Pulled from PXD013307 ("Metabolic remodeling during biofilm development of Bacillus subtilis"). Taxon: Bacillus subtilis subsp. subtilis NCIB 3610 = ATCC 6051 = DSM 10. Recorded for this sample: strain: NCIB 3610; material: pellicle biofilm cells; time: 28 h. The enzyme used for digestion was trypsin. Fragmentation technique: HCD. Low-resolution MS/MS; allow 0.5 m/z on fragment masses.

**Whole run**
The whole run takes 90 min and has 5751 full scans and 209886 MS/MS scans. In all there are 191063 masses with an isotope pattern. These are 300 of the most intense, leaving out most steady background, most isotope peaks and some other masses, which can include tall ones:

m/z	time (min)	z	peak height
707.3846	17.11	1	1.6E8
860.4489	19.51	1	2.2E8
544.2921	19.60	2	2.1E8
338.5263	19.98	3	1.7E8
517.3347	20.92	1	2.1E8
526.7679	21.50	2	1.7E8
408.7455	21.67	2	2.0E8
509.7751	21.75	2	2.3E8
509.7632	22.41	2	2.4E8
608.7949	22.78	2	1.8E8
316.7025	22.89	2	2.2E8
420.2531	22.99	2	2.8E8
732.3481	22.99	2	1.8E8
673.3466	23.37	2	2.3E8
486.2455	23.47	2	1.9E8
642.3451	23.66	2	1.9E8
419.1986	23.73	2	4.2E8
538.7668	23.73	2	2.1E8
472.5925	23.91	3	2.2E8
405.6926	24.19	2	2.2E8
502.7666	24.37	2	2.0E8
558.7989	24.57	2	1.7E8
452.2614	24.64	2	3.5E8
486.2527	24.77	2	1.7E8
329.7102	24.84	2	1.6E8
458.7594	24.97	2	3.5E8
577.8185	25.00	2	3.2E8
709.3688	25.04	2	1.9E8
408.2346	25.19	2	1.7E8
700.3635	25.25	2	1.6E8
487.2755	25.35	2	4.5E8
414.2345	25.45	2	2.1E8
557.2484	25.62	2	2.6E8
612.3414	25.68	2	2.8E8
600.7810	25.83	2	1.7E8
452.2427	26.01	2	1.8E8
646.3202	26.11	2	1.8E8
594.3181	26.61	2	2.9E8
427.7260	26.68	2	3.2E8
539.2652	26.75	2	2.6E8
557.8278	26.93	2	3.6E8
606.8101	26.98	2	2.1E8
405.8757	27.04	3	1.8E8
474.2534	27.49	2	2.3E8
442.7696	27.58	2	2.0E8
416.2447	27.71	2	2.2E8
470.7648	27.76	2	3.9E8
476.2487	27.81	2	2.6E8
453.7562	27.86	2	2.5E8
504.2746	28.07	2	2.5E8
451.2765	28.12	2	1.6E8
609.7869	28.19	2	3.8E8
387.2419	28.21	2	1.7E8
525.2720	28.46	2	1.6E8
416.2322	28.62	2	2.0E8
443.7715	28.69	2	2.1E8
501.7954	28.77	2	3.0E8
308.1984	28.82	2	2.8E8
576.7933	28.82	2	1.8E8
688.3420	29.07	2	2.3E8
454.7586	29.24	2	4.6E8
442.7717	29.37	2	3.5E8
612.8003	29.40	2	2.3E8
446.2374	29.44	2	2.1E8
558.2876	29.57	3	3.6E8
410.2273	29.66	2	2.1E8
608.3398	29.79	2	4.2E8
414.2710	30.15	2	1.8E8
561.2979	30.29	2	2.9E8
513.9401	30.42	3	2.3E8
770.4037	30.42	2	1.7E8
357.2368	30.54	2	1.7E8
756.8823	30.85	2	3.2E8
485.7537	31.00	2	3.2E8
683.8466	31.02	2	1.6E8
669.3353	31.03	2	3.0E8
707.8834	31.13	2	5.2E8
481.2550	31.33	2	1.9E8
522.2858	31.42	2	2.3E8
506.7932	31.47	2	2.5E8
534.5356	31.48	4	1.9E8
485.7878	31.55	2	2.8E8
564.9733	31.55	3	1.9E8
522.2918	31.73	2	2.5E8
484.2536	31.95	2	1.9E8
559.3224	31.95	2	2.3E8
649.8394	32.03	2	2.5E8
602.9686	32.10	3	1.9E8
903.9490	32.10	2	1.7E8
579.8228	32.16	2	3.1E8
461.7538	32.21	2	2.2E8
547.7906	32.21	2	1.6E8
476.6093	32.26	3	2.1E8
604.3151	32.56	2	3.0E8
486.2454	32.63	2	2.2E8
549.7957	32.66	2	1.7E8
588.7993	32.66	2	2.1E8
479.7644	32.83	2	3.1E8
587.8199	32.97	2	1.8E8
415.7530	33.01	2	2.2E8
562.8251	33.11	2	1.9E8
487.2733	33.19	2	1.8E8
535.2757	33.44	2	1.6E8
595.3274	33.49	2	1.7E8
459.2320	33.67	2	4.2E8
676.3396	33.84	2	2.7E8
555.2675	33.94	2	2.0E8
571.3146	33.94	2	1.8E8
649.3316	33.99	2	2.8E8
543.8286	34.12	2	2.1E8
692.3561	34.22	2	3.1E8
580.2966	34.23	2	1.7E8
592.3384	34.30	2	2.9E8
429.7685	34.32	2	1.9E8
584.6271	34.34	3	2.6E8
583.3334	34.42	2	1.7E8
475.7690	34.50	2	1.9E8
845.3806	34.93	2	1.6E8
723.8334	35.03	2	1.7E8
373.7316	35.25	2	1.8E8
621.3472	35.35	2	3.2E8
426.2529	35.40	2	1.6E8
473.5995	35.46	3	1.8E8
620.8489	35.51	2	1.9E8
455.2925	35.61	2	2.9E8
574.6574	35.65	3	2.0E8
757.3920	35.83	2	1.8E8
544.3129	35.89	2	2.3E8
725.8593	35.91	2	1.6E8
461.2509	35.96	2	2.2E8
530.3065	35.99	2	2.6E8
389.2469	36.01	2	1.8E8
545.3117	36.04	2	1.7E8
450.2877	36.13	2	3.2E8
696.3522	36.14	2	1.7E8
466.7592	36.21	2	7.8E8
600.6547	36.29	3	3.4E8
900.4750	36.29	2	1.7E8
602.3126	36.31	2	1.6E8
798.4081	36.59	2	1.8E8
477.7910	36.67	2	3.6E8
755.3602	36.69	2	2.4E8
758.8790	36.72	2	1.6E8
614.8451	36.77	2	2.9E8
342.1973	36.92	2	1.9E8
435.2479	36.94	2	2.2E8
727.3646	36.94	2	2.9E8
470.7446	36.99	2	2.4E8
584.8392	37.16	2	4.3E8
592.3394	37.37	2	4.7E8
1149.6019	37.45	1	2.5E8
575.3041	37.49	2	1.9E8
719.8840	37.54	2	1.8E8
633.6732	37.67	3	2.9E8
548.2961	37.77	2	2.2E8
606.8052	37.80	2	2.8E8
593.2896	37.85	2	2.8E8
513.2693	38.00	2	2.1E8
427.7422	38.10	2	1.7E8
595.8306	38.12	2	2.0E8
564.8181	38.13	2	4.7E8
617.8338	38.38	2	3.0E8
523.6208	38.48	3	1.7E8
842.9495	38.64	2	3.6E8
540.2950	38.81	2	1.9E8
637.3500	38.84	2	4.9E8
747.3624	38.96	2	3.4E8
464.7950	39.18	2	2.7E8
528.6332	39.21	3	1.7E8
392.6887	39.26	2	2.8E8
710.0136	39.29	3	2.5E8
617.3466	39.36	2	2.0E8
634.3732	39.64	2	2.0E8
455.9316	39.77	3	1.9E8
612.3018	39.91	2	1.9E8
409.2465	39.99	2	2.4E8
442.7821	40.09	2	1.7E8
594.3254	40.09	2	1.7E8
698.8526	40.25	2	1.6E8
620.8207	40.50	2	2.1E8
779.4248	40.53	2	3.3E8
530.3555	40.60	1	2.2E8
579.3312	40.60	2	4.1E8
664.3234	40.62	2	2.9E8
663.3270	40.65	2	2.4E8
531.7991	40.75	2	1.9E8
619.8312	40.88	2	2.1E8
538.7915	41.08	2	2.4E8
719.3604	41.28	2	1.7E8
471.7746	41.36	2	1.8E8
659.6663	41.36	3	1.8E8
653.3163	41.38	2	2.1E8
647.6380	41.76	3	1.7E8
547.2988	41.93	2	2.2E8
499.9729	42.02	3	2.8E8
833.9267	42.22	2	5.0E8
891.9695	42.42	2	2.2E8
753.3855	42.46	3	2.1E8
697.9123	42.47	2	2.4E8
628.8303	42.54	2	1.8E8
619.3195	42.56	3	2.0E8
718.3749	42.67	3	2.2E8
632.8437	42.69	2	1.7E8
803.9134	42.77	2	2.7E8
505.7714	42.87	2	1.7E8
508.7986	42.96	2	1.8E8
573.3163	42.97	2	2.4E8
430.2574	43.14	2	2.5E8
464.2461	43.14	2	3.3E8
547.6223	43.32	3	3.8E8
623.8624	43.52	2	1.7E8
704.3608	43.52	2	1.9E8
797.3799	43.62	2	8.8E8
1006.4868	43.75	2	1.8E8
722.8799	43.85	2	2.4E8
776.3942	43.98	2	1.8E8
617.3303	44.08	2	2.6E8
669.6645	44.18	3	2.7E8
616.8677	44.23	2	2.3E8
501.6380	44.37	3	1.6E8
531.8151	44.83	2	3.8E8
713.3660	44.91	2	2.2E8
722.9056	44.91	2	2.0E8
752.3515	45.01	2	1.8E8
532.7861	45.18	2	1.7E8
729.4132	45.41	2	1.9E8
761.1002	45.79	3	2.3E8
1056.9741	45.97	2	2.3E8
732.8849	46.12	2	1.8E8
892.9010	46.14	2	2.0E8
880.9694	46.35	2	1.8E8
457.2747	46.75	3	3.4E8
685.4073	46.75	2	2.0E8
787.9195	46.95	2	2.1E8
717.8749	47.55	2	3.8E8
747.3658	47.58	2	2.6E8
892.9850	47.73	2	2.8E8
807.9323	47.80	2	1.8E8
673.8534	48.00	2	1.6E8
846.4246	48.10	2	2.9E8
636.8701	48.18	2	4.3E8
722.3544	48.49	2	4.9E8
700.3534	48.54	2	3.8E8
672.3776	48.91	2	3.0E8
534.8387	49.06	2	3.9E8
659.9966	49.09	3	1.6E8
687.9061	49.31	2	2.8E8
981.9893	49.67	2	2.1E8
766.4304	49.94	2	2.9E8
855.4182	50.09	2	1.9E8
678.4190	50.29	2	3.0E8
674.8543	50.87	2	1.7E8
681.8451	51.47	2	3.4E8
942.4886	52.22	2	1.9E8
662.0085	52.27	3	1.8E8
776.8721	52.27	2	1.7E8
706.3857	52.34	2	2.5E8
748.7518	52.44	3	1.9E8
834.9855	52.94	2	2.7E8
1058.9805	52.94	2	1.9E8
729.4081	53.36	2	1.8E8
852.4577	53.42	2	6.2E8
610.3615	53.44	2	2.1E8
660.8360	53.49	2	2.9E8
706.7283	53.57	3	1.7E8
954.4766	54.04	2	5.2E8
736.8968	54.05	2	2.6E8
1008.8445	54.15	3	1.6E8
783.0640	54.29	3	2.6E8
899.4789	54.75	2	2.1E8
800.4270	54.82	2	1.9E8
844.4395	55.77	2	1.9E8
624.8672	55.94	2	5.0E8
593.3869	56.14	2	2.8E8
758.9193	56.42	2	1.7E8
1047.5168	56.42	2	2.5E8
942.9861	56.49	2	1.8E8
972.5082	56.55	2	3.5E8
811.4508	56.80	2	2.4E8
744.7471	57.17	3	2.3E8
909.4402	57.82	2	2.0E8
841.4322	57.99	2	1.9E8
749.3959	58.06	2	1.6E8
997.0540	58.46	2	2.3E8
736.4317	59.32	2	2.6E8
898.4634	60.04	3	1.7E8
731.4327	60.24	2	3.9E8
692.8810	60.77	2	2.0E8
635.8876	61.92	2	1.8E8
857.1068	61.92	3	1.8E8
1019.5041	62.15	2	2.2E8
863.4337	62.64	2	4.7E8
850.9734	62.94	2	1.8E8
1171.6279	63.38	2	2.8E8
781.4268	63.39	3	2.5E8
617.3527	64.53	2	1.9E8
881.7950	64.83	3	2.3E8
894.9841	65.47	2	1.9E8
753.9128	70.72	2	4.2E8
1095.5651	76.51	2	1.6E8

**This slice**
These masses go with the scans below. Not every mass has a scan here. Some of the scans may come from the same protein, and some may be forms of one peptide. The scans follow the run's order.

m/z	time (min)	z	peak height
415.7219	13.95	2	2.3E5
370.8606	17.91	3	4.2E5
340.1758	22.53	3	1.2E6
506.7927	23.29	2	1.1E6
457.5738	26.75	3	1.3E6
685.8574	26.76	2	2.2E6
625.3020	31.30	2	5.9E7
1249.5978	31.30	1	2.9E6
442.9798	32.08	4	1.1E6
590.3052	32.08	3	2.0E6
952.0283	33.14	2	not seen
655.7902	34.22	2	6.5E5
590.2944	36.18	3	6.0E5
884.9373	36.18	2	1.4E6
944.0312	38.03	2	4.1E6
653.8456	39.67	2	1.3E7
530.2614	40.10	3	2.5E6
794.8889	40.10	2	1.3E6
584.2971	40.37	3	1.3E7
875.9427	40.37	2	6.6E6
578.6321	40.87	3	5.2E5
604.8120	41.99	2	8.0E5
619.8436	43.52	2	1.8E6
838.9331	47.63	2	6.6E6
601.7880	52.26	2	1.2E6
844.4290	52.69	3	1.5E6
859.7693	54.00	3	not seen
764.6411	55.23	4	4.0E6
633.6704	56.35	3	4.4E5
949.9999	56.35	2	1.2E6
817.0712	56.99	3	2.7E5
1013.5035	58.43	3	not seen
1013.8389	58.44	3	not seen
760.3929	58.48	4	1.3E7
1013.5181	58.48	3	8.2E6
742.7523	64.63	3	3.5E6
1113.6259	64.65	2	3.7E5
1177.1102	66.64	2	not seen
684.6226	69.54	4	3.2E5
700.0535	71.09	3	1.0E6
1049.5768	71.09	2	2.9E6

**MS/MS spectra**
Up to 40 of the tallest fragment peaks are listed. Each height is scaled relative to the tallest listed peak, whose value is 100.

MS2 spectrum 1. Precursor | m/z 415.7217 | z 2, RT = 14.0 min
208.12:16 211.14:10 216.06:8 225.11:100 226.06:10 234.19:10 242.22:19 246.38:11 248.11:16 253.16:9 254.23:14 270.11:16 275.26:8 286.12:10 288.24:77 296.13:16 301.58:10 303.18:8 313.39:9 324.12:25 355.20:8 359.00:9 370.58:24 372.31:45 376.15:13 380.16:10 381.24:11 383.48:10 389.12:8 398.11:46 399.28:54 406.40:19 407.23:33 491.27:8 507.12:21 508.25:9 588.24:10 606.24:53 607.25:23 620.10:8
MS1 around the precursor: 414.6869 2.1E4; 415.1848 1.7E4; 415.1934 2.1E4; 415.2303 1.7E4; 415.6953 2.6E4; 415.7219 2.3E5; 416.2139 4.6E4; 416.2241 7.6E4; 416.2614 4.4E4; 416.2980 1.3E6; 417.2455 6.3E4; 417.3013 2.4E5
Identified fragments: 248.11 y2 +TK, 507.12 y5 +TSA, 254.23 y5 2+, 606.24 y6 +V, 372.31 y7 2+ +H, 225.11 b2 +SH, 324.12 b3 +V, 296.13 a3, 508.25 y5 M+1, 607.25 y6 M+1
Top candidate: SHVTSATK
Certainty: almost certain
From: Probable tartrate dehydrogenase/decarboxylase (ycsA, P42958)

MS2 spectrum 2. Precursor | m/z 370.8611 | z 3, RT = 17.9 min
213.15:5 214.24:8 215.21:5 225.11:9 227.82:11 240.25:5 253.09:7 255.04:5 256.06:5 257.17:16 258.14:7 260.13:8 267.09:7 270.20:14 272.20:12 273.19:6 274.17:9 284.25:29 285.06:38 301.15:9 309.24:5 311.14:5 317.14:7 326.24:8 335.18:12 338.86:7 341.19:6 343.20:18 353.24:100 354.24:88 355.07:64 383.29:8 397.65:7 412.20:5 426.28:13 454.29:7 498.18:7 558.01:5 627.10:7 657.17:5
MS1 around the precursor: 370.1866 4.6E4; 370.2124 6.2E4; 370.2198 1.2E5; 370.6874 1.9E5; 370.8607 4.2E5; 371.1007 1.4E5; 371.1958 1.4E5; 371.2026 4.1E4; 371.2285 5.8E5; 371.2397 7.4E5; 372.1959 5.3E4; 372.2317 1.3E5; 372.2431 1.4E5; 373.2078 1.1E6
Identified fragments: 260.13 y2 +IK, 317.14 y3 +G, 454.29 y4 +H, 227.82 y4 2+, 341.19 y6 2+ +QV, 301.15 b2 +HY, 657.17 b5 +EQV, 426.28 b7 2+ +HG, 412.20 b3-H2O
Top candidate: HYEQVHGIK
Certainty: highly likely
From: Stage V sporulation protein R (spoVR, P37875)

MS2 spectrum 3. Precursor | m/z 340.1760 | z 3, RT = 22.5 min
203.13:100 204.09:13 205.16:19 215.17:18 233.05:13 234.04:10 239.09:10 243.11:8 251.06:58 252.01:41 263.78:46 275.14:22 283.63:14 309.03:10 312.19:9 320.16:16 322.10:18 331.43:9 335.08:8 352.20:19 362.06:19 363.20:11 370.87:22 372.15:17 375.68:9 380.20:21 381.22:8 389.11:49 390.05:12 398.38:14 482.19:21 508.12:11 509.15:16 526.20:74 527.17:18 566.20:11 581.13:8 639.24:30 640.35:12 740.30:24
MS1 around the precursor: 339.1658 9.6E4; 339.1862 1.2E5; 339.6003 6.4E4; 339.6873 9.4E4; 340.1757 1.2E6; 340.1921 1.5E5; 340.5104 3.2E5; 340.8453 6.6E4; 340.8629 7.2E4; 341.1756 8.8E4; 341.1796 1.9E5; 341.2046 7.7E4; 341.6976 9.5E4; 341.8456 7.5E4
Identified fragments: 275.14 y3 +GAK, 389.11 y4 +N, 526.20 y5 +H, 263.78 y5 2+, 639.24 y6 +L, 320.16 y6 2+, 740.30 y7 +T, 370.87 y7 2+, 380.20 b3 +FMT, 509.15 y5-NH3, 362.06 b3-H2O, 251.06 a2, 390.05 y4 M+1, 527.17 y5 M+1, 640.35 y6 M+1
Top candidate: FMTLHNGAK
Certainty: almost certain
From: Uncharacterized protein YobM (yobM, O34377)

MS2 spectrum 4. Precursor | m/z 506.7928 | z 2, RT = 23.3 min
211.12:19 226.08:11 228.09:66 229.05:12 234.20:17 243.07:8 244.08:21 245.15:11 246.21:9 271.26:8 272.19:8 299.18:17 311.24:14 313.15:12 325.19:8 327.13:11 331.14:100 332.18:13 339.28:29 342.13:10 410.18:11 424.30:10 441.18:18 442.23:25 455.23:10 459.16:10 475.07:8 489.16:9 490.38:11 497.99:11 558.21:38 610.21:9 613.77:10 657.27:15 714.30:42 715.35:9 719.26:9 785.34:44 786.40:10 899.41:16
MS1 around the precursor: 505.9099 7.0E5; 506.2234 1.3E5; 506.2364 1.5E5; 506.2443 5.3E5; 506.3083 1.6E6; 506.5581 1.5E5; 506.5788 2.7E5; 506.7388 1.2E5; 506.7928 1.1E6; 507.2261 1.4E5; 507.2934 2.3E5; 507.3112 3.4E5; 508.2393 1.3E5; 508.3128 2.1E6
Identified fragments: 234.20 y2 +SK, 331.14 y3 +P, 459.16 y4 +Q, 558.21 y5 +V, 657.27 y6 +V, 714.30 y7 +G, 785.34 y8 +A, 899.41 y9 +N, 228.09 b2 +LN, 299.18 b3 +A, 455.23 b5 +GV, 313.15 y3-H2O, 211.12 b2-NH3, 441.18 y4-H2O or y9-H2O 2+, 497.99 precursor-H2O 2+, 715.35 y7 M+1, 786.40 y8 M+1
Top candidate: LNAGVVQPSK
Certainty: almost certain
From: Stage V sporulation protein R (spoVR, P37875)

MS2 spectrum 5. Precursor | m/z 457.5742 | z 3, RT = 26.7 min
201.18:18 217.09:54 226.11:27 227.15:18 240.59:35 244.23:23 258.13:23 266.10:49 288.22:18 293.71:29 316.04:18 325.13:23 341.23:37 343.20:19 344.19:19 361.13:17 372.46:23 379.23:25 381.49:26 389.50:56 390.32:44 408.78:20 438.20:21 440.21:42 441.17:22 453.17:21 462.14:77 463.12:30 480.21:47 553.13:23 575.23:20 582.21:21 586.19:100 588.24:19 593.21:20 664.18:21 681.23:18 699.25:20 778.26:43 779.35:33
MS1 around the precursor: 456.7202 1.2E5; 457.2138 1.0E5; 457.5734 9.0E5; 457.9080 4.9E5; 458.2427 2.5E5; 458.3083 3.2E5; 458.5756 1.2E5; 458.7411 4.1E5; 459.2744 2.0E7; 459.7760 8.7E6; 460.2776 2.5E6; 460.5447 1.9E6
Identified fragments: 438.20 y3 +YQK, 681.23 y5 +QD, 341.23 y5 2+, 778.26 y6 +P, 389.50 y6 2+, 266.10 b2 +HQ, 379.23 b3 +L, 480.21 b4 +T, 240.59 b4 2+, 593.21 b5 +L, 258.13 y2-NH3, 361.13 b3-H2O, 288.22 b5-H2O 2+, 553.13 y4 or y9 2+
Top candidate: HQLTLPQDYQK
Certainty: almost certain
From: Uncharacterized protein YobM (yobM, O34377)

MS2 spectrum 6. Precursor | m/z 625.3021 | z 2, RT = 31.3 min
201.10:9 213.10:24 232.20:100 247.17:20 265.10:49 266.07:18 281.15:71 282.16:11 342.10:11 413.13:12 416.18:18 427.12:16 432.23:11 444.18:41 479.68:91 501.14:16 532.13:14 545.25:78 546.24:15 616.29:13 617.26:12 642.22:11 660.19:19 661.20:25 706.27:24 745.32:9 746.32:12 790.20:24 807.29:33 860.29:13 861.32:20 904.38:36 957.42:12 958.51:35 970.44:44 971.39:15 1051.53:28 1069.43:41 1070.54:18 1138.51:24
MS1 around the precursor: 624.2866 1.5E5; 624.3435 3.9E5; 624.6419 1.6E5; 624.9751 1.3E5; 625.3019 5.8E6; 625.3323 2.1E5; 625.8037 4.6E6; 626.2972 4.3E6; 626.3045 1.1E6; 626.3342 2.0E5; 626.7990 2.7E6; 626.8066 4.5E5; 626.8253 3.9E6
Identified fragments: 432.23 y4, 545.25 y5 +I, 745.32 y7 +EA, 860.29 y8 +D, 957.42 y9 +P, 479.68 y9 2+, 201.10 y2-NH3, 265.10 a2, 546.24 y5 M+1
Top candidate: EYPDEAIDVAK
Certainty: almost certain
From: General stress protein 14 (ywrO, P80871)

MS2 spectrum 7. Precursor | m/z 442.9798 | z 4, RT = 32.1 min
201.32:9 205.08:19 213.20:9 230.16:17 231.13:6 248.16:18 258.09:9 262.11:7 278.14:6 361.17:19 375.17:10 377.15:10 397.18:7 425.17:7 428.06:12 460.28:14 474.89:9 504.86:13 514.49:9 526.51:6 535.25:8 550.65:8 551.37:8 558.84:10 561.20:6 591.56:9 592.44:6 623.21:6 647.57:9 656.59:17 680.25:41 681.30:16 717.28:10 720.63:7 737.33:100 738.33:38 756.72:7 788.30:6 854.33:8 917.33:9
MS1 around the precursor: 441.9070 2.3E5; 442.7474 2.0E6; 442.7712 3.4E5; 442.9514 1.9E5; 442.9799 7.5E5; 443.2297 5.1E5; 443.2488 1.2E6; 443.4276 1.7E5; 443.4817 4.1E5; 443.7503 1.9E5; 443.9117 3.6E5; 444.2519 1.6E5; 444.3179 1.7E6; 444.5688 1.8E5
Identified fragments: 375.17 y3 +TVR, 717.28 y6 +DNI, 854.33 y7 +H, 535.25 y9 2+ +SK, 656.59 y11 2+ +EL, 756.72 y13 2+ +AE, 504.86 y13 3+, 258.09 b2 +AW, 230.16 a2, 428.06 y7 2+ or b11 3+
Top candidate: AWAEELSKHDNITVR
Certainty: almost certain
From: General stress protein 14 (ywrO, P80871)

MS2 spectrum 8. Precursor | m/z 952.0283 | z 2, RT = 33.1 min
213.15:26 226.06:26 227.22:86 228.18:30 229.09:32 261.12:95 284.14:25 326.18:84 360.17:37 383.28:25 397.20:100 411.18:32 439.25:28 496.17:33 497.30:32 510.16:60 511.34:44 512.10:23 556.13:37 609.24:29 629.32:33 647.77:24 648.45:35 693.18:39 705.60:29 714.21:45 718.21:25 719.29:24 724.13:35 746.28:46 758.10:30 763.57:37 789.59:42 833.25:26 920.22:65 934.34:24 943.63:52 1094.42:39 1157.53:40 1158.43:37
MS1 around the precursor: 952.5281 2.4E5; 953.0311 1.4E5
Identified fragments: 261.12 y2 +NK, 360.17 y3 +V, 1157.53 y10, 647.77 y11 2+ +H, 789.59 y14 2+ +LAV, 227.22 b2 +IL, 326.18 b3 +V, 439.25 b4 +L, 609.24 b6 +AV
Top candidate: ILVLAVHPHM(ox)ETSVVNK
Certainty: almost certain
From: General stress protein 14 (ywrO, P80871)

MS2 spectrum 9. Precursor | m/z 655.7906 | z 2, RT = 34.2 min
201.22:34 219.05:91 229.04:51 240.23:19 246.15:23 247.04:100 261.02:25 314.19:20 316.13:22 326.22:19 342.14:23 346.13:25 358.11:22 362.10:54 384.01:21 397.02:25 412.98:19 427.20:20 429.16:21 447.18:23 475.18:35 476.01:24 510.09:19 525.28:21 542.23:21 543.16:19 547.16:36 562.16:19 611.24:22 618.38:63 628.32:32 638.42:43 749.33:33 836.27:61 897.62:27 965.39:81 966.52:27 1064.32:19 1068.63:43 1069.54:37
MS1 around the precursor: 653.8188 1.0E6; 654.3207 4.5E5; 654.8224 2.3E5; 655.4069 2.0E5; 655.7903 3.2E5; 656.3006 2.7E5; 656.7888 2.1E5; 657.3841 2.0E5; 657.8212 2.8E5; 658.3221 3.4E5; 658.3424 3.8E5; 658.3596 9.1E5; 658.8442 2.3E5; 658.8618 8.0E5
Identified fragments: 547.16 y5, 618.38 y6 +A, 749.33 y7 +M, 836.27 y8 +S, 965.39 y9 +E, 247.04 b2 +DM, 346.13 b3 +V, 475.18 b4 +E, 562.16 b5 +S, 358.11 y3-NH3, 229.04 b2-H2O, 219.05 a2, 447.18 a4, 966.52 y9 M+1
Top candidate: DMVESMAATAER
Certainty: almost certain
From: Stage V sporulation protein R (spoVR, P37875)

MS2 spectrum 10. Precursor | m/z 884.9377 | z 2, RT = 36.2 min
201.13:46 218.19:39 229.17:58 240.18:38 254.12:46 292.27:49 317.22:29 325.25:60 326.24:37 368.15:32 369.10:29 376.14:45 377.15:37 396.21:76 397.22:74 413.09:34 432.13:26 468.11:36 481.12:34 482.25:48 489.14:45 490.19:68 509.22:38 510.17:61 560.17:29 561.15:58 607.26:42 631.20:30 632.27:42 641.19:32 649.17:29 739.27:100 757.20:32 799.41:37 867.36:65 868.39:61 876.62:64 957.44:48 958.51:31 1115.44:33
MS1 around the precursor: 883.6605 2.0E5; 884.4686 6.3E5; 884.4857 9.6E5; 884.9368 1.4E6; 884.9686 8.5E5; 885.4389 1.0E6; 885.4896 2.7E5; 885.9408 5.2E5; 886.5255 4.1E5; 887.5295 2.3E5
Identified fragments: 218.19 y2 +AK, 317.22 y3 +V, 432.13 y4 +D, 957.44 y9, 561.15 y10 2+ +Y, 229.17 b2 +DL, 649.17 b5 +YKE, 631.20 b5-H2O, 632.27 b5-NH3, 201.13 a2, 958.51 y9 M+1
Top candidate: DLYKEYPDEAIDVAK
Certainty: highly likely
From: General stress protein 14 (ywrO, P80871)

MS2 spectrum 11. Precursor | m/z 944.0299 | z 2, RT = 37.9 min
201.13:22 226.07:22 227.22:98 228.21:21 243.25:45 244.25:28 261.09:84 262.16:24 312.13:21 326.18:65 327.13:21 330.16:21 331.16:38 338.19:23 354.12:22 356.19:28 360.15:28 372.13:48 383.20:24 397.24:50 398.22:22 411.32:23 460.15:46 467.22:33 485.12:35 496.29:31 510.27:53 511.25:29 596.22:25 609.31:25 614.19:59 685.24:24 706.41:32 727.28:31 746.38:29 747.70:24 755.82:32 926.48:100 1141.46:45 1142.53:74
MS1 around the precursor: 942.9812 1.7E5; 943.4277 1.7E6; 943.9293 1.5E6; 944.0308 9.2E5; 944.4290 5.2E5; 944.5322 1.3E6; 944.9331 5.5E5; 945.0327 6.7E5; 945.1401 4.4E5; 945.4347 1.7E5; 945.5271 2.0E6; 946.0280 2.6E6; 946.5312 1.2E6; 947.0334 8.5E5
Compared with scan 8, this peptide measures about 16.00 Da lighter. Recurring here: scan 8's b2, b3, b6, y2 and y3. Shifted by that mass: that scan's y10 to 1141.46.
Identified fragments: 261.09 y2 +NK, 360.15 y3 +V, 1141.46 y10, 227.22 b2 +IL, 326.18 b3 +V, 510.27 b5 +LA, 609.31 b6 +V, 746.38 b7 +H, 411.32 a4
Top candidate: ILVLAVHPHMETSVVNK
Certainty: highly likely
From: General stress protein 14 (ywrO, P80871)

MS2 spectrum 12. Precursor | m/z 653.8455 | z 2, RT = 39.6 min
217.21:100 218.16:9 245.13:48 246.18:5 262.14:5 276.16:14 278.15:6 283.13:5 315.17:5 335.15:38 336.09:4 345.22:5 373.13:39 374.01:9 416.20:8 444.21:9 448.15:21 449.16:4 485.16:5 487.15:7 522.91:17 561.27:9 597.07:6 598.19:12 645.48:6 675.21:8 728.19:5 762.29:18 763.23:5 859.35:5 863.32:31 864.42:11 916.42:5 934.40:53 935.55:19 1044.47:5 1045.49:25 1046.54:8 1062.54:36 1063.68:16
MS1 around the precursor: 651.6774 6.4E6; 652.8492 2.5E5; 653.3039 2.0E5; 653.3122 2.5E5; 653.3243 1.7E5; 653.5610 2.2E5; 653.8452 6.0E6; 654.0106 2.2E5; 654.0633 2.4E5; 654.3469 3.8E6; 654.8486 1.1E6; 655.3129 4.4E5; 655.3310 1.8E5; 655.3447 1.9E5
Identified fragments: 278.15 y2 +MK, 335.15 y3 +G, 448.15 y4 +I, 561.27 y5 +L, 675.21 y6 +N, 762.29 y7 +S, 863.32 y8 +T, 934.40 y9 +A, 1062.54 y10 +Q, 245.13 b2 +PF, 373.13 b3 +Q, 444.21 b4 +A, 859.35 b8, 916.42 y9-H2O, 1044.47 y10-H2O, 1045.49 y10-NH3, 522.91 y10-H2O 2+, 728.19 b7-H2O, 217.21 a2, 345.22 a3, 416.20 a4, 374.01 b3 M+1, 449.16 y4 M+1, 763.23 y7 M+1, 864.42 y8 M+1, 935.55 y9 M+1, 1046.54 y10-NH3 M+1, 1063.68 y10 M+1
Top candidate: PFQATSNLIGMK
Certainty: almost certain
From: General stress protein 14 (ywrO, P80871)

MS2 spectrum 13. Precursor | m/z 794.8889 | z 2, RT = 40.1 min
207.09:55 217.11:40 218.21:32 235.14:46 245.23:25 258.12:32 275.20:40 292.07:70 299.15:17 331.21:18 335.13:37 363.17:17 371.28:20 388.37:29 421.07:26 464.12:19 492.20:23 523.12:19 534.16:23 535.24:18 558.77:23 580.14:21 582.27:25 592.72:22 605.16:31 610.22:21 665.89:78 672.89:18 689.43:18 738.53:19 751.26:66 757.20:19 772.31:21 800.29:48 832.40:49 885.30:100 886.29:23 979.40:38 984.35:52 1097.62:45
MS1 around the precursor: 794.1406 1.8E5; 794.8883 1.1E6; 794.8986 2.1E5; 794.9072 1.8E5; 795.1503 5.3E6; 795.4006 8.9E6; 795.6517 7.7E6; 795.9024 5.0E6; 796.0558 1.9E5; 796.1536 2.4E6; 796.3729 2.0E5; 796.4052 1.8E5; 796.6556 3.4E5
Identified fragments: 275.20 y3 +GAK, 388.37 y4 +L, 832.40 y8, 979.40 y9 +F, 558.77 y10 2+ +H, 672.89 y12 2+ +LD, 738.53 y13 2+ +M, 245.23 b2 +LM, 610.22 b5 +LDH, 757.20 b6 +F, 371.28 y4-NH3, 217.11 a2, 582.27 a5
Top candidate: LMLDHFGEEELGAK
Certainty: almost certain
From: Probable tartrate dehydrogenase/decarboxylase (ycsA, P42958)

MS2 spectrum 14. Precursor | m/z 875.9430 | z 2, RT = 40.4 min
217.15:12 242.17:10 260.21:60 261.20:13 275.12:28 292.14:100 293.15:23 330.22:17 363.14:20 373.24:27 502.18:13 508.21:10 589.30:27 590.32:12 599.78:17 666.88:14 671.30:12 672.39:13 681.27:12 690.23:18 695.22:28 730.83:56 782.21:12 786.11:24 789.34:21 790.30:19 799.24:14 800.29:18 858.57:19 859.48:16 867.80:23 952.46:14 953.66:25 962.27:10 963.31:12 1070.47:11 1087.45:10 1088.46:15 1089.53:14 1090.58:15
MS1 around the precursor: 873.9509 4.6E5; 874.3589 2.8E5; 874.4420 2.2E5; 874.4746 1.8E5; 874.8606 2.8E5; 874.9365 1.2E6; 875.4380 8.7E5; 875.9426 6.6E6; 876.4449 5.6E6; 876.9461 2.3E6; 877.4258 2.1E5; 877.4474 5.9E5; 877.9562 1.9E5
Identified fragments: 260.21 y2 +LK, 373.24 y3 +L, 502.18 y4 +E, 589.30 y5 +S, 789.34 y7 +SI, 952.46 y8 +Y, 1089.53 y9 +H, 730.83 y14 2+, 292.14 b2 +YQ, 363.14 b3 +A, 799.24 b8, 962.27 b9 +Y, 242.17 y2-H2O, 275.12 b2-NH3, 782.21 b8-NH3, 590.32 y5 M+1
Top candidate: YQAGGANHYSISELLK
Certainty: almost certain
From: General stress protein 14 (ywrO, P80871)

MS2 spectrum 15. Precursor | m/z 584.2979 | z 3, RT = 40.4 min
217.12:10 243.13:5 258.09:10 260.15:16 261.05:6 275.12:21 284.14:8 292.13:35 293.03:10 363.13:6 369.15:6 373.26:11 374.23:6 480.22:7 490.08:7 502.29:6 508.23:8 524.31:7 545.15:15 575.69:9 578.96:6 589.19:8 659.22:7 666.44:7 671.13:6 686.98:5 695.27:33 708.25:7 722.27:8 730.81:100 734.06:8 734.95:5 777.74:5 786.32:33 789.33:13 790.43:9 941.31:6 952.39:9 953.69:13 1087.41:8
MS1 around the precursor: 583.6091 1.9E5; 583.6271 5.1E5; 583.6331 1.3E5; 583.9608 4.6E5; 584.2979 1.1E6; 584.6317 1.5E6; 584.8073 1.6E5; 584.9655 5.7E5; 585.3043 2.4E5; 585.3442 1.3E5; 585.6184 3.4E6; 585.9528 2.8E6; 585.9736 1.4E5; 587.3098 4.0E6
Same neutral mass as scan 14, at another charge and at about the same time. The peaks in common include scan 14's b3, y2, y3, y4, y5, y7, y8 and y14 2+.
Identified fragments: 260.15 y2 +LK, 373.26 y3 +L, 502.29 y4 +E, 589.19 y5 +S, 789.33 y7 +SI, 952.39 y8 +Y, 545.15 y9 2+ +H, 666.44 y12 2+ +GAN, 695.27 y13 2+ +G, 730.81 y14 2+ +A, 292.13 b2 +YQ, 363.13 b3 +A, 243.13 y2-NH3, 275.12 b2-NH3 or b6 2+
Top candidate: YQAGGANHYSISELLK
Certainty: almost certain
From: General stress protein 14 (ywrO, P80871)

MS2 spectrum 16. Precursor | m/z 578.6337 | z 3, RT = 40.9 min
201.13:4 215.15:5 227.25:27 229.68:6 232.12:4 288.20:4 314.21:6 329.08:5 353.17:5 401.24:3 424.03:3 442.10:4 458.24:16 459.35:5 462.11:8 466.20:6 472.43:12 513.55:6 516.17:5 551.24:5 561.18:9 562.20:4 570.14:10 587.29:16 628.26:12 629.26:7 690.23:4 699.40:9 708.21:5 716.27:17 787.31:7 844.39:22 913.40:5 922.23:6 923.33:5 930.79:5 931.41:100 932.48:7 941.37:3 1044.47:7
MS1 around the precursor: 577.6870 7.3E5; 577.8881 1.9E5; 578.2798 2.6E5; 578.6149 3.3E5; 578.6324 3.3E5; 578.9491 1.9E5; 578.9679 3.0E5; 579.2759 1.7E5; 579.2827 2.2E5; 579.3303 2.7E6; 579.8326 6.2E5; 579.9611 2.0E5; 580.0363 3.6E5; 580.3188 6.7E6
Identified fragments: 232.12 y2 +GR, 458.24 y4 +PE, 229.68 y4 2+, 628.26 y6 +GL, 699.40 y7 +A, 570.14 y11 2+, 708.21 b6, 922.23 b8 +VD, 462.11 b8 2+, 215.15 y2-NH3, 561.18 y11-H2O 2+, 690.23 b6-H2O, 459.35 y4 M+1
Top candidate: EQHEALVDIAGLPEGR
Certainty: highly likely
From: Acetoin utilization protein AcuA (acuA, P39065)

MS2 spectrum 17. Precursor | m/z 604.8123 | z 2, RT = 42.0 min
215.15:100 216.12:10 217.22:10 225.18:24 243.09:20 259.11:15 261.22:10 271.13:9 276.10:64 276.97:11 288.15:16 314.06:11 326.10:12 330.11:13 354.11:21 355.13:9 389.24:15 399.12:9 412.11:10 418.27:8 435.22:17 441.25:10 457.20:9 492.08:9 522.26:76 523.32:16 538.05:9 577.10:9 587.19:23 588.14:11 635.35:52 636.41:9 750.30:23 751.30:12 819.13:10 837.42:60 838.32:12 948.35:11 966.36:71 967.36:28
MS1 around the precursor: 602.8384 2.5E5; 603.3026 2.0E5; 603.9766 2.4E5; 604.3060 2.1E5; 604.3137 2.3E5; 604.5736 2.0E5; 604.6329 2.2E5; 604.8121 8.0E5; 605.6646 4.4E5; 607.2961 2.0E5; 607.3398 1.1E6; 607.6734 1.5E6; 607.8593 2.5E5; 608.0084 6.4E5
Identified fragments: 288.15 y2 +IR, 435.22 y3 +F, 522.26 y4 +S, 635.35 y5 +I, 750.30 y6 +D, 837.42 y7 +S, 966.36 y8 +E, 243.09 b2 +EI, 271.13 y2-NH3, 225.18 b2-H2O, 354.11 b3-H2O, 441.25 b4-H2O, 215.15 a2, 523.32 y4 M+1, 636.41 y5 M+1, 751.30 y6 M+1, 838.32 y7 M+1, 967.36 y8 M+1
Top candidate: EIESDISFIR
Certainty: almost certain
From: Stage V sporulation protein R (spoVR, P37875)

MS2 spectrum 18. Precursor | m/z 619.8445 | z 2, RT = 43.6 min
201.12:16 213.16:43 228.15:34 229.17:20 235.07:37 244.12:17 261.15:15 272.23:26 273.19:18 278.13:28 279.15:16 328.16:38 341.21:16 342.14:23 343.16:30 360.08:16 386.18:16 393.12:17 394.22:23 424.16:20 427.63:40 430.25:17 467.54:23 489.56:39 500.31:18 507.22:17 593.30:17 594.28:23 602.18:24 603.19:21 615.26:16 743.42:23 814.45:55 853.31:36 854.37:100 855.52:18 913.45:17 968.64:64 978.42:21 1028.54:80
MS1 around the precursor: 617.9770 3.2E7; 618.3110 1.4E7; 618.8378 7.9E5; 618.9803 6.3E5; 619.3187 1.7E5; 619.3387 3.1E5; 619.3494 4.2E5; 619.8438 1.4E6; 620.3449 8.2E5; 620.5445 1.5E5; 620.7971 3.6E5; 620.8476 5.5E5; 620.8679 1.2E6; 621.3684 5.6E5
Identified fragments: 430.25 y4, 593.30 y5 +Y, 853.31 y7 +PY, 427.63 y7 2+, 272.23 b3 +TGI, 386.18 b4 +N, 244.12 a3
Top candidate: TGINPYYLGLK
Certainty: highly likely
From: Stage V sporulation protein R (spoVR, P37875)

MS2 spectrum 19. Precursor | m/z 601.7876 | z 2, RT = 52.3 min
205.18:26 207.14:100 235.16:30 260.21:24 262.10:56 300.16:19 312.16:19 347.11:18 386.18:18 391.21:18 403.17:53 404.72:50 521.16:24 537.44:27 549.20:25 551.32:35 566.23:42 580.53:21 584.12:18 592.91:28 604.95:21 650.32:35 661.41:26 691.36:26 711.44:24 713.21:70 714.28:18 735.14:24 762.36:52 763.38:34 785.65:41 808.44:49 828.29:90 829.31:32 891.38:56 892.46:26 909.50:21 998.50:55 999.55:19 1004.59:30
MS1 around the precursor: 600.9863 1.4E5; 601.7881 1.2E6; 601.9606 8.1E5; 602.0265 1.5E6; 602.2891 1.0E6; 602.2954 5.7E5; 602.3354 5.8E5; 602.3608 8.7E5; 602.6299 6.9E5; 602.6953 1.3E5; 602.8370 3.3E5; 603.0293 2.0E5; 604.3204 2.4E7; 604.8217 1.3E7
Identified fragments: 403.17 y3 +PMR, 566.23 y4 +Y, 713.21 y5 +F, 828.29 y6 +D, 998.50 y8 +GL, 205.18 b2 +GF, 262.10 b3 +G, 386.18 y3-NH3, 549.20 y4-NH3, 347.11 a4, 592.91 precursor-H2O 2+, 714.28 y5 M+1, 829.31 y6 M+1, 999.55 y8 M+1
Top candidate: GFGLDFYPMR
Certainty: almost certain
From: Stage V sporulation protein R (spoVR, P37875)

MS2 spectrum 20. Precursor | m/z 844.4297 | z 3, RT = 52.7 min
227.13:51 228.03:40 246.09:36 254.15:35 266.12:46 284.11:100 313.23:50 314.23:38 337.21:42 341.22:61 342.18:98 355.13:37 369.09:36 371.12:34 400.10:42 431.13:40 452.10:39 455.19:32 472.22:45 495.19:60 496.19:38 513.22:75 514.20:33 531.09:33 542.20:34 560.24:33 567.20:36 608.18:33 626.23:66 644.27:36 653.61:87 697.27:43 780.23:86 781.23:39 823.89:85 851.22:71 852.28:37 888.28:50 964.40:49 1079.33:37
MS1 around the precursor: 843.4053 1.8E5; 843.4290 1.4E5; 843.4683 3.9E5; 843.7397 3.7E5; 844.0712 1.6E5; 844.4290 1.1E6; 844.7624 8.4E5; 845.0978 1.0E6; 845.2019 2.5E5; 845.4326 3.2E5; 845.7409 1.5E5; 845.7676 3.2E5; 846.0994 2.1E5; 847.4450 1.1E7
Identified fragments: 284.11 y2 +HK, 431.13 y3 +F, 560.24 y4 +E, 780.23 y6 +GY, 851.22 y7 +A, 964.40 y8 +L, 1079.33 y9 +D, 697.27 y12 2+ +SPE, 823.89 y15 2+ +GPV, 888.28 y16 2+ +E, 531.09 b6, 644.27 b7 +L, 266.12 y2-H2O, 400.10 b5-H2O, 626.23 b7-H2O, 246.09 a3, 781.23 y6 M+1, 852.28 y7 M+1
Top candidate: TATGSLLIEGPVSPEDLAGYEFHK
Certainty: about even
Alternative assignments: TATGSILIEGPVSPEDLAGYEFHK [about even]
From: Acetoin utilization protein AcuA (acuA, P39065)

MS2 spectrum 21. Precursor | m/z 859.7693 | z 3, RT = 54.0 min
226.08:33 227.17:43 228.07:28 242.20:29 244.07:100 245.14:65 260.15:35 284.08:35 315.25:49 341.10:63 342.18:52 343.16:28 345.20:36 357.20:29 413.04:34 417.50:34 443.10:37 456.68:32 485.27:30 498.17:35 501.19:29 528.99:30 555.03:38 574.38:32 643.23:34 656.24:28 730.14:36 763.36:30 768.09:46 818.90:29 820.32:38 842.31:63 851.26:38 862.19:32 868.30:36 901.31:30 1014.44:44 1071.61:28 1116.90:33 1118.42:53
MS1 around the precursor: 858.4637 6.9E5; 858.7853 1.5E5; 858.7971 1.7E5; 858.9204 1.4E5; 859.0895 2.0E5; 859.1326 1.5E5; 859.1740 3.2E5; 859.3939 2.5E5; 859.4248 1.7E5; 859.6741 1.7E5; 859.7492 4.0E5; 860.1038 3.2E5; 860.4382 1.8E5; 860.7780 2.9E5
Identified fragments: 341.10 y3 +HGK, 485.27 y10 2+, 315.25 b2 +KW, 443.10 b3 +Q, 574.38 b9 2+
Top candidate: KWQDLVLTYGWAFGSEGNALHGK
Certainty: highly likely
From: General stress protein 14 (ywrO, P80871)

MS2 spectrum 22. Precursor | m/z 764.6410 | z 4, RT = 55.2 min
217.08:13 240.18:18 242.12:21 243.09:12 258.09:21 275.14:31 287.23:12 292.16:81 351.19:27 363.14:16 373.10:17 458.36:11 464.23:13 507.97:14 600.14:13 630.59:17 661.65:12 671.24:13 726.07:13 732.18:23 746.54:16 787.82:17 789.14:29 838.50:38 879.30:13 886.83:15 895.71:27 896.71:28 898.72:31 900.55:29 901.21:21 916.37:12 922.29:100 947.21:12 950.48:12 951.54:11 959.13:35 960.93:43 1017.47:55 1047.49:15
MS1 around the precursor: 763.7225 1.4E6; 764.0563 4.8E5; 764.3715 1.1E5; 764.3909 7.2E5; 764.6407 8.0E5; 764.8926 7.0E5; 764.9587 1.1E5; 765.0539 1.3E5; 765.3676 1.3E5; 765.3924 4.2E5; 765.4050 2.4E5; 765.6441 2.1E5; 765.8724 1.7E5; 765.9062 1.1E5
Identified fragments: 351.19 y3 +GM(ox)K, 464.23 y4 +I, 950.48 y9, 947.21 y17 2+, 1047.49 y19 2+ +SI, 922.29 y26 3+, 292.16 b2 +YQ, 363.14 b3 +A, 746.54 b14 2+, 726.07 y13 2+ or b20 3+, 879.30 y8 or y24 3+
Top candidate: YQAGGANHYSISELLKPFQATSNLIGM(ox)K isolated at M+1
Certainty: more likely than not
Alternative assignments: YQAGGANHYSISELLKPFEATSNLIGM(ox)K [less likely]
From: General stress protein 14 (ywrO, P80871), if the peptide is right

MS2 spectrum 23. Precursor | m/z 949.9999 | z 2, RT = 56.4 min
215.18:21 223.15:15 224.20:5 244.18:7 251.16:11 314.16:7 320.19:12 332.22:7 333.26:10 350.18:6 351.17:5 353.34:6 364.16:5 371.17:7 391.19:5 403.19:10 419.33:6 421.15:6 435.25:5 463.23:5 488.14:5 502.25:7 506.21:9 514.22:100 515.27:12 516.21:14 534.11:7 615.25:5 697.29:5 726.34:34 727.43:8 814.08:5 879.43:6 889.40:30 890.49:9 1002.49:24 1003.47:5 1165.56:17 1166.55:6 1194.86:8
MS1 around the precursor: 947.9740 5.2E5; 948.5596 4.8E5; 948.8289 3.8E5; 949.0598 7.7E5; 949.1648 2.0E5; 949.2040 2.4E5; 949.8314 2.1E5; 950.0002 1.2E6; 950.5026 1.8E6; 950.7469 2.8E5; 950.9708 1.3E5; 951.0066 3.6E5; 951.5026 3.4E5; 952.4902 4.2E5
Identified fragments: 514.22 y4, 726.34 y6 +PD, 889.40 y7 +Y, 1002.49 y8 +L, 1165.56 y9 +Y, 215.18 b2 +TI, 314.16 b3 +V, 371.17 b4 +G, 534.11 b5 +Y, 516.21 b5-H2O, 615.25 b6-H2O, 879.43 b8-H2O, 506.21 a5, 515.27 y4 M+1, 727.43 y6 M+1, 890.49 y7 M+1, 1003.47 y8 M+1, 1166.55 y9 M+1
Top candidate: TIVGYVTYLYPDPLER
Certainty: almost certain
From: Acetoin utilization protein AcuA (acuA, P39065)

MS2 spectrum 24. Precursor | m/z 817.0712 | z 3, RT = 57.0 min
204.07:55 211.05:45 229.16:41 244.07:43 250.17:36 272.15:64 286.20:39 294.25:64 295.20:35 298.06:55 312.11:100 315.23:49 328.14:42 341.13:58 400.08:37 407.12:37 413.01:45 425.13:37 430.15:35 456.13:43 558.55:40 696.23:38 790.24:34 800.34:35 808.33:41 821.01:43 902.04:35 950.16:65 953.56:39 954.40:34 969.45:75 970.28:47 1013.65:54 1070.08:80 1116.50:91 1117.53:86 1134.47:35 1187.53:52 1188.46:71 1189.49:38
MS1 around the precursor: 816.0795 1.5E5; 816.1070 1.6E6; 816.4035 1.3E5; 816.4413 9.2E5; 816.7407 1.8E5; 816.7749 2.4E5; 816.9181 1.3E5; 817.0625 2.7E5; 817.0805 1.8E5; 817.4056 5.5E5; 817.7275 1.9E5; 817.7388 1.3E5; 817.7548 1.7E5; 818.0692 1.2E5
Identified fragments: 204.07 y2 +GK, 341.13 y3 +H, 696.23 y7, 969.45 y10 +GSE, 1116.50 y11 +F, 558.55 y11 2+, 1187.53 y12 +A, 315.23 b2 +WQ, 430.15 b3 +D, 970.28 y10 M+1
Top candidate: WQDLVLTYGWAFGSEGNALHGK
Certainty: highly likely
From: General stress protein 14 (ywrO, P80871)

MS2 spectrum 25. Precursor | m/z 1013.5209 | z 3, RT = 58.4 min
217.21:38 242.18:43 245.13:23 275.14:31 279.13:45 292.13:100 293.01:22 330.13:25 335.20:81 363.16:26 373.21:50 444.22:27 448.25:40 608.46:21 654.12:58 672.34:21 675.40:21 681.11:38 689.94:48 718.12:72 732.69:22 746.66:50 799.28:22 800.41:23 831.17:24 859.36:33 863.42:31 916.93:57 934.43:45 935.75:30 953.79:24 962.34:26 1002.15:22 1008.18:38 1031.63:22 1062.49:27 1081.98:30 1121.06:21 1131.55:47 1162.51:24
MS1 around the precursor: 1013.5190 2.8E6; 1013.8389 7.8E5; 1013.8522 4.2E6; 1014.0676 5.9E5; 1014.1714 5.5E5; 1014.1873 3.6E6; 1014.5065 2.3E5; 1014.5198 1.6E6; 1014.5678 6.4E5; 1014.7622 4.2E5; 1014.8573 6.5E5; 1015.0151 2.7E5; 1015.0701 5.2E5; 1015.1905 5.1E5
Relative to scan 14, the neutral mass is about 1287.67 Da heavier. Shared peaks include scan 14's b2, b3, b8 and b9.
Identified fragments: 335.20 y3 +GMK, 448.25 y4 +I, 675.40 y6 +NL, 863.42 y8 +TS, 934.43 y9 +A, 1062.49 y10 +Q, 718.12 y13 2+ +KPF, 1121.06 y20 2+, 292.13 b2 +YQ, 363.16 b3 +A, 799.28 b8, 962.34 b9 +Y, 1162.51 b11 +SI, 689.94 b13 2+ +SE, 746.66 b14 2+ +L, 831.17 y15 2+ or y22 3+
Top candidate: YQAGGANHYSISELLKPFQATSNLIGMK
Certainty: almost certain
From: General stress protein 14 (ywrO, P80871)

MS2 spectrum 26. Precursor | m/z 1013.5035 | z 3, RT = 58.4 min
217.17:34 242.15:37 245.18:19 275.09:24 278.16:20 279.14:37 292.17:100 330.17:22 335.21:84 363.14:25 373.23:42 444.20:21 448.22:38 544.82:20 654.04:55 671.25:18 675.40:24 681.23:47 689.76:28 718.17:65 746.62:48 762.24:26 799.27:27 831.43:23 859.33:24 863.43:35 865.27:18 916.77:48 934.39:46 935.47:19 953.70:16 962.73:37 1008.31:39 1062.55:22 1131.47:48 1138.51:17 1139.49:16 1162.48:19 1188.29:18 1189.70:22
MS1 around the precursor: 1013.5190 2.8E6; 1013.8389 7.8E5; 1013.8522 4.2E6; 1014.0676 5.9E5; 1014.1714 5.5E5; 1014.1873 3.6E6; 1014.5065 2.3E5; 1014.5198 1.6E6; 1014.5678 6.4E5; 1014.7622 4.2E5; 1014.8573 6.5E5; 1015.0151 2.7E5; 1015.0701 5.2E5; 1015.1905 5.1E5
Identified fragments: 1062.55 y10, 654.04 y12 2+ +PF, 718.17 y13 2+ +K, 916.77 y26 3+, 292.17 b2 +YQ, 363.14 b3 +A, 799.27 b8, 1162.48 b11 +YSI, 689.76 b13 2+ +SE, 746.62 b14 2+ +L, 859.33 b24 3+, 275.09 b2-NH3, 335.21 a3, 831.43 y15 2+ or y22 3+
Top candidate: YQAGGANHYSISELLKPFEATSN(-nh3)LIGM(ox)K
Certainty: less likely
From: General stress protein 14 (ywrO, P80871) (or a close relative), if the peptide is right

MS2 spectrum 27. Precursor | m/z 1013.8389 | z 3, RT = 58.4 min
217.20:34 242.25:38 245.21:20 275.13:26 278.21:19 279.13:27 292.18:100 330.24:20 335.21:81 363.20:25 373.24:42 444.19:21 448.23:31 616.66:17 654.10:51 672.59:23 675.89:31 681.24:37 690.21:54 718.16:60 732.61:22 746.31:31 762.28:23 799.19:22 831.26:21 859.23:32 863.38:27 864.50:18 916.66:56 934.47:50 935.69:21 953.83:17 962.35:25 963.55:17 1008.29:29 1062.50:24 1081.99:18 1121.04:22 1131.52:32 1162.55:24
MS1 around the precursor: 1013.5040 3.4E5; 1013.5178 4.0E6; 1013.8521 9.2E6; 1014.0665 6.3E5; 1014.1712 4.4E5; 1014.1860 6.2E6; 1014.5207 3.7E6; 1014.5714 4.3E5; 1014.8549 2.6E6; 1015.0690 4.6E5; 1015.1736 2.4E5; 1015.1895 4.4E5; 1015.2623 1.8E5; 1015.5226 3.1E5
Compared with scan 14, the neutral mass is about 1288.62 Da heavier. Shared peaks include that scan's b2, b3 and b9.
Identified fragments: 278.21 y2 +MK, 335.21 y3 +G, 448.23 y4 +I, 762.28 y7 +SNL, 863.38 y8 +T, 934.47 y9 +A, 1121.04 y20 2+, 292.18 b2 +YQ, 363.20 b3 +A, 962.35 b9, 1162.55 b11 +SI, 690.21 b13 2+ +SE, 746.31 b14 2+ +L, 275.13 b2-NH3, 864.50 y8 M+1
Top candidate: YQAGGANHYSISELLKPFEATSNLIGMK
Certainty: highly likely
From: General stress protein 14 (ywrO, P80871) (or a close relative)

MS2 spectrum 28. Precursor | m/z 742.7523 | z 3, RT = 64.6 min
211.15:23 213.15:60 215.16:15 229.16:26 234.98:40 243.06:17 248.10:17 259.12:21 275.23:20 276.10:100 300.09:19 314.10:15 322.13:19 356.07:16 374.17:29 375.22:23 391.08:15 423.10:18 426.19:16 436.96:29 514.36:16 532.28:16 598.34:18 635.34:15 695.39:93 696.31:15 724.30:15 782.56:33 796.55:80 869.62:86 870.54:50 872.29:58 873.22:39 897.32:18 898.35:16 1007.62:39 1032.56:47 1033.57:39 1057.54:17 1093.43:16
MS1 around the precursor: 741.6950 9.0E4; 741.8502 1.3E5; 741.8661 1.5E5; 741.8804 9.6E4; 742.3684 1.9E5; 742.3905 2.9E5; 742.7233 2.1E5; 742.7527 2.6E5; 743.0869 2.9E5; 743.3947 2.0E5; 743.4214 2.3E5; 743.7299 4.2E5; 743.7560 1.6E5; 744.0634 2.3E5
Identified fragments: 275.23 y2 +KK, 598.34 y5 +PLL, 695.39 y6 +P, 782.56 y7 +S, 869.62 y8 +S, 1032.56 y9 +Y, 796.55 y13 2+, 1007.62 y16 2+ +FQF, 1057.54 y17 2+ +V, 213.15 b2 +IV, 635.34 b5 +FQF, 696.31 y6 M+1, 870.54 y8 M+1, 1033.57 y9 M+1
Top candidate: IVFQFPLYWYSSPPLLKK
Certainty: almost certain
From: General stress protein 14 (ywrO, P80871)

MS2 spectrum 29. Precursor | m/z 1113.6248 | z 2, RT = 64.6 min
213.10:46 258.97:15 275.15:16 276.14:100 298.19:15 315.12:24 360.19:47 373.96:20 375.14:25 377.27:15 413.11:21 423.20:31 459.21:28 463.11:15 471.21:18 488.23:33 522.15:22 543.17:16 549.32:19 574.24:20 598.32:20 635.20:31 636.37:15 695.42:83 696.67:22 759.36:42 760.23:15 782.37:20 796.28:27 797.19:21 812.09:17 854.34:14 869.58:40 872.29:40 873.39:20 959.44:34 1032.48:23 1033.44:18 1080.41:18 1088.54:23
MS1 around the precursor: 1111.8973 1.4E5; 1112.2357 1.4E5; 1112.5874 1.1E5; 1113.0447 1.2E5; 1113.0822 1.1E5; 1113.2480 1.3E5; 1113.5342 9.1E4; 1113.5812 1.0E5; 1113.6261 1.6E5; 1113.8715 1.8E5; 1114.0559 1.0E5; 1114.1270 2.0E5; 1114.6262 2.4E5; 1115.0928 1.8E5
The same neutral mass as scan 28, in a different charge state and at about the same time. The peaks in common include scan 28's b2, b5, y2, y5, y6, y7, y8 and y9.
Identified fragments: 275.15 y2 +KK, 598.32 y5 +PLL, 695.42 y6 +P, 782.37 y7 +S, 869.58 y8 +S, 1032.48 y9 +Y, 213.10 b2 +IV, 360.19 b3 +F, 488.23 b4 +Q, 635.20 b5 +F, 471.21 b4-NH3, 636.37 b5 M+1, 1033.44 y9 M+1
Top candidate: IVFQFPLYWYSSPPLLKK
Certainty: almost certain
From: General stress protein 14 (ywrO, P80871)

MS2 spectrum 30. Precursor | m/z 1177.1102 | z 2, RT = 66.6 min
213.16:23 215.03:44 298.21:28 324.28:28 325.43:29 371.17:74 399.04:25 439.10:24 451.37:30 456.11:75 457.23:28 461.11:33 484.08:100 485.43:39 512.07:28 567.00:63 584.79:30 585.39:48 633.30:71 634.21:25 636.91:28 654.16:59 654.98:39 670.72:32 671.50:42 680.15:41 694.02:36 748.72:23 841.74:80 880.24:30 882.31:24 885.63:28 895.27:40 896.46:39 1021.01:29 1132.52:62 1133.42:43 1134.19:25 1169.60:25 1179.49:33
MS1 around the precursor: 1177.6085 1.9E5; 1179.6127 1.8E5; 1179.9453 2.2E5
Identified fragments: 633.30 y5, 895.27 y7 +FD, 680.15 y11 2+, 841.74 y14 2+ +PLL, 1021.01 y18 2+, 371.17 b4, 484.08 b5 +I, 585.39 b6 +T, 882.31 b9 +SPL, 1132.52 b11 +LH, 654.16 b7-H2O, 215.03 a2, 634.21 y5 M+1, 1133.42 b11 M+1
Top candidate: (pyro)-QMAGITSPLLHPNDFDFVVIR
Certainty: almost certain
From: Probable tartrate dehydrogenase/decarboxylase (ycsA, P42958)

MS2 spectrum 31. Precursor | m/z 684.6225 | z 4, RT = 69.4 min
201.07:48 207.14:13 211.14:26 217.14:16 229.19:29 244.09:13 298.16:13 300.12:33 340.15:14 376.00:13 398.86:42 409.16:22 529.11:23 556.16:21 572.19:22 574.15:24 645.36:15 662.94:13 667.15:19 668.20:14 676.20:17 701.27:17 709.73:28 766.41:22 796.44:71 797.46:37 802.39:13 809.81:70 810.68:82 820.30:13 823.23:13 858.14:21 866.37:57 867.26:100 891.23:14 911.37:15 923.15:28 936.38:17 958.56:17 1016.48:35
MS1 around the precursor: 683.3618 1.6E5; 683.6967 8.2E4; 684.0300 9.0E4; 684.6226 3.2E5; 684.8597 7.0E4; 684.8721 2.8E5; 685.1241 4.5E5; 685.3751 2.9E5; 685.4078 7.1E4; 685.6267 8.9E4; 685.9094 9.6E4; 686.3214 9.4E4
Identified fragments: 244.09 y2 +PK, 796.44 y7, 398.86 y7 2+, 911.37 y8 +D, 766.41 y13 2+, 809.81 y14 2+ +S, 866.37 y15 2+ +L, 923.15 y16 2+ +I, 958.56 y17 2+ +A, 1016.48 y18 2+ +D, 229.19 b2 +EV, 820.30 b7, 891.23 b8 +A, 211.14 b2-H2O, 340.15 b3-H2O, 802.39 b7-H2O, 201.07 a2, 797.46 y7 M+1
Top candidate: EVESFLDAILSIQEHIDPSLVRPK
Certainty: almost certain
From: Stage V sporulation protein R (spoVR, P37875)

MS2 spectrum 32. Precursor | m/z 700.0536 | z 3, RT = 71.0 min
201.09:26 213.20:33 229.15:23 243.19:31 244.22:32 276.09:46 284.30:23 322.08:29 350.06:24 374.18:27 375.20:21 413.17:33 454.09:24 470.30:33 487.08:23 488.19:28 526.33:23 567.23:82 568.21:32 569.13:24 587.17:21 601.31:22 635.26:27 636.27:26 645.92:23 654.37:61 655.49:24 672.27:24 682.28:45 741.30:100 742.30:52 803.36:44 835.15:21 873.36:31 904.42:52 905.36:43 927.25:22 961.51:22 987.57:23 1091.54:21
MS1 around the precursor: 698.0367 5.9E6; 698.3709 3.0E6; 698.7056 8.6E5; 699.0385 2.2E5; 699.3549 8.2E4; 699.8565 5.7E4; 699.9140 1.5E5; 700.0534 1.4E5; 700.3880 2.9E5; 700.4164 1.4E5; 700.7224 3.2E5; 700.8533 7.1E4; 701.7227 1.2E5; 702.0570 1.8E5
Compared with scan 29, this peptide measures about 128.10 Da lighter. Recurring here: that scan's b2, b4 and b5. Moved by the same mass: scan 29's y5 to 470.30 (y4 here), y6 to 567.23 (y5 here), y7 to 654.37 (y6 here), y8 to 741.30 (y7 here), y9 to 904.42 (y8 here).
Identified fragments: 470.30 y4, 567.23 y5 +P, 284.30 y5 2+, 654.37 y6 +S, 741.30 y7 +S, 904.42 y8 +Y, 213.20 b2 +IV, 488.19 b4 +FQ, 635.26 b5 +F, 568.21 y5 M+1, 655.49 y6 M+1, 742.30 y7 M+1
Top candidate: IVFQFPLYWYSSPPLLK
Certainty: almost certain
From: General stress protein 14 (ywrO, P80871) (or a close relative)

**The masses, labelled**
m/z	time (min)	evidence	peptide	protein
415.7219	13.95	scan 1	SHVTSATK	ycsA
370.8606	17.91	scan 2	HYEQVHGIK	spoVR
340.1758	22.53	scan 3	FMTLHNGAK	yobM
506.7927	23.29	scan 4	LNAGVVQPSK	spoVR
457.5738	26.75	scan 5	HQLTLPQDYQK	yobM
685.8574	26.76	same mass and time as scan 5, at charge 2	HQLTLPQDYQK	yobM
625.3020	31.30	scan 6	EYPDEAIDVAK	ywrO
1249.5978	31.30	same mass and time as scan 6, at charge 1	EYPDEAIDVAK	ywrO
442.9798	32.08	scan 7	AWAEELSKHDNITVR	ywrO
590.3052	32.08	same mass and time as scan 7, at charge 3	AWAEELSKHDNITVR	ywrO
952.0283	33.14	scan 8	ILVLAVHPHM(ox)ETSVVNK	ywrO
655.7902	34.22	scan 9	DMVESMAATAER	spoVR
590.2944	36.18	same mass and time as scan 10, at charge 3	DLYKEYPDEAIDVAK	ywrO
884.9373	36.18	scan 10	DLYKEYPDEAIDVAK	ywrO
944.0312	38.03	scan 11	ILVLAVHPHMETSVVNK	ywrO
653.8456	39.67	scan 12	PFQATSNLIGMK	ywrO
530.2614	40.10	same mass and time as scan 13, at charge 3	LMLDHFGEEELGAK	ycsA
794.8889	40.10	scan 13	LMLDHFGEEELGAK	ycsA
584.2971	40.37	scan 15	YQAGGANHYSISELLK	ywrO
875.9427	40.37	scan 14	YQAGGANHYSISELLK	ywrO
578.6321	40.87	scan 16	EQHEALVDIAGLPEGR	acuA
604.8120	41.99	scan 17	EIESDISFIR	spoVR
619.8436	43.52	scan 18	TGINPYYLGLK	spoVR
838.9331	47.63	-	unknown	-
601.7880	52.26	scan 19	GFGLDFYPMR	spoVR
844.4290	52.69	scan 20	TATGSLLIEGPVSPEDLAGYEFHK (I or L uncertain)	acuA
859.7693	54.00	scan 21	KWQDLVLTYGWAFGSEGNALHGK	ywrO
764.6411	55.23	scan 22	YQAGGANHYSISELLKPFQATSNLIGM(ox)K isolated at M+1 (uncertain)	ywrO, if the peptide is right
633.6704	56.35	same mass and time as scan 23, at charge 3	TIVGYVTYLYPDPLER	acuA
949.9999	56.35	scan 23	TIVGYVTYLYPDPLER	acuA
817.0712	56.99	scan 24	WQDLVLTYGWAFGSEGNALHGK	ywrO
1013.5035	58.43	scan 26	YQAGGANHYSISELLKPFEATSN(-nh3)LIGM(ox)K (only a guess)	ywrO (or a close relative), if the peptide is right
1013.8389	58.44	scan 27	YQAGGANHYSISELLKPFEATSNLIGMK	ywrO (or a close relative)
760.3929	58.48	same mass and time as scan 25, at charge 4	YQAGGANHYSISELLKPFQATSNLIGMK	ywrO
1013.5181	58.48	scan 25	YQAGGANHYSISELLKPFQATSNLIGMK	ywrO
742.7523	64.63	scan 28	IVFQFPLYWYSSPPLLKK	ywrO
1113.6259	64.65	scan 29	IVFQFPLYWYSSPPLLKK	ywrO
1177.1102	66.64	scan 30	(pyro)-QMAGITSPLLHPNDFDFVVIR	ycsA
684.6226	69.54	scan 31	EVESFLDAILSIQEHIDPSLVRPK	spoVR
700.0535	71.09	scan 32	IVFQFPLYWYSSPPLLK	ywrO (or a close relative)
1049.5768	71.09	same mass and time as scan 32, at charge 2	IVFQFPLYWYSSPPLLK	ywrO (or a close relative)

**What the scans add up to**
- Scans 1, 13 and 30: 3 peptides of Probable tartrate dehydrogenase/decarboxylase (ycsA, P42958). These scans cover residues 112-132, 181-188 and 303-316 of its 354 residues.
- Scans 2, 4, 9, 17, 18, 19 and 31: 7 peptides of Stage V sporulation protein R (spoVR, P37875). These scans cover residues 22-31, 124-135, 138-170, 286-306 and 341-350 of its 468 residues.
- Scans 3 and 5: 2 peptides of Uncharacterized protein YobM (yobM, O34377). These scans cover residues 55-74 of its 185 residues.
- Scans 6, 7, 8, 10, 11, 12, 14, 15, 21, 24, 25, 27, 28, 29 and 32: 12 peptides of General stress protein 14 (ywrO, P80871). These scans cover residues 3-49, 60-99 and 114-141 of its 175 residues. 2 of the peptides could also come from a close relative. Scans 22 and 26 may belong here too.
- Scans 16, 20 and 23: 3 peptides of Acetoin utilization protein AcuA (acuA, P39065). These scans cover residues 14-37, 47-62 and 71-86 of its 210 residues.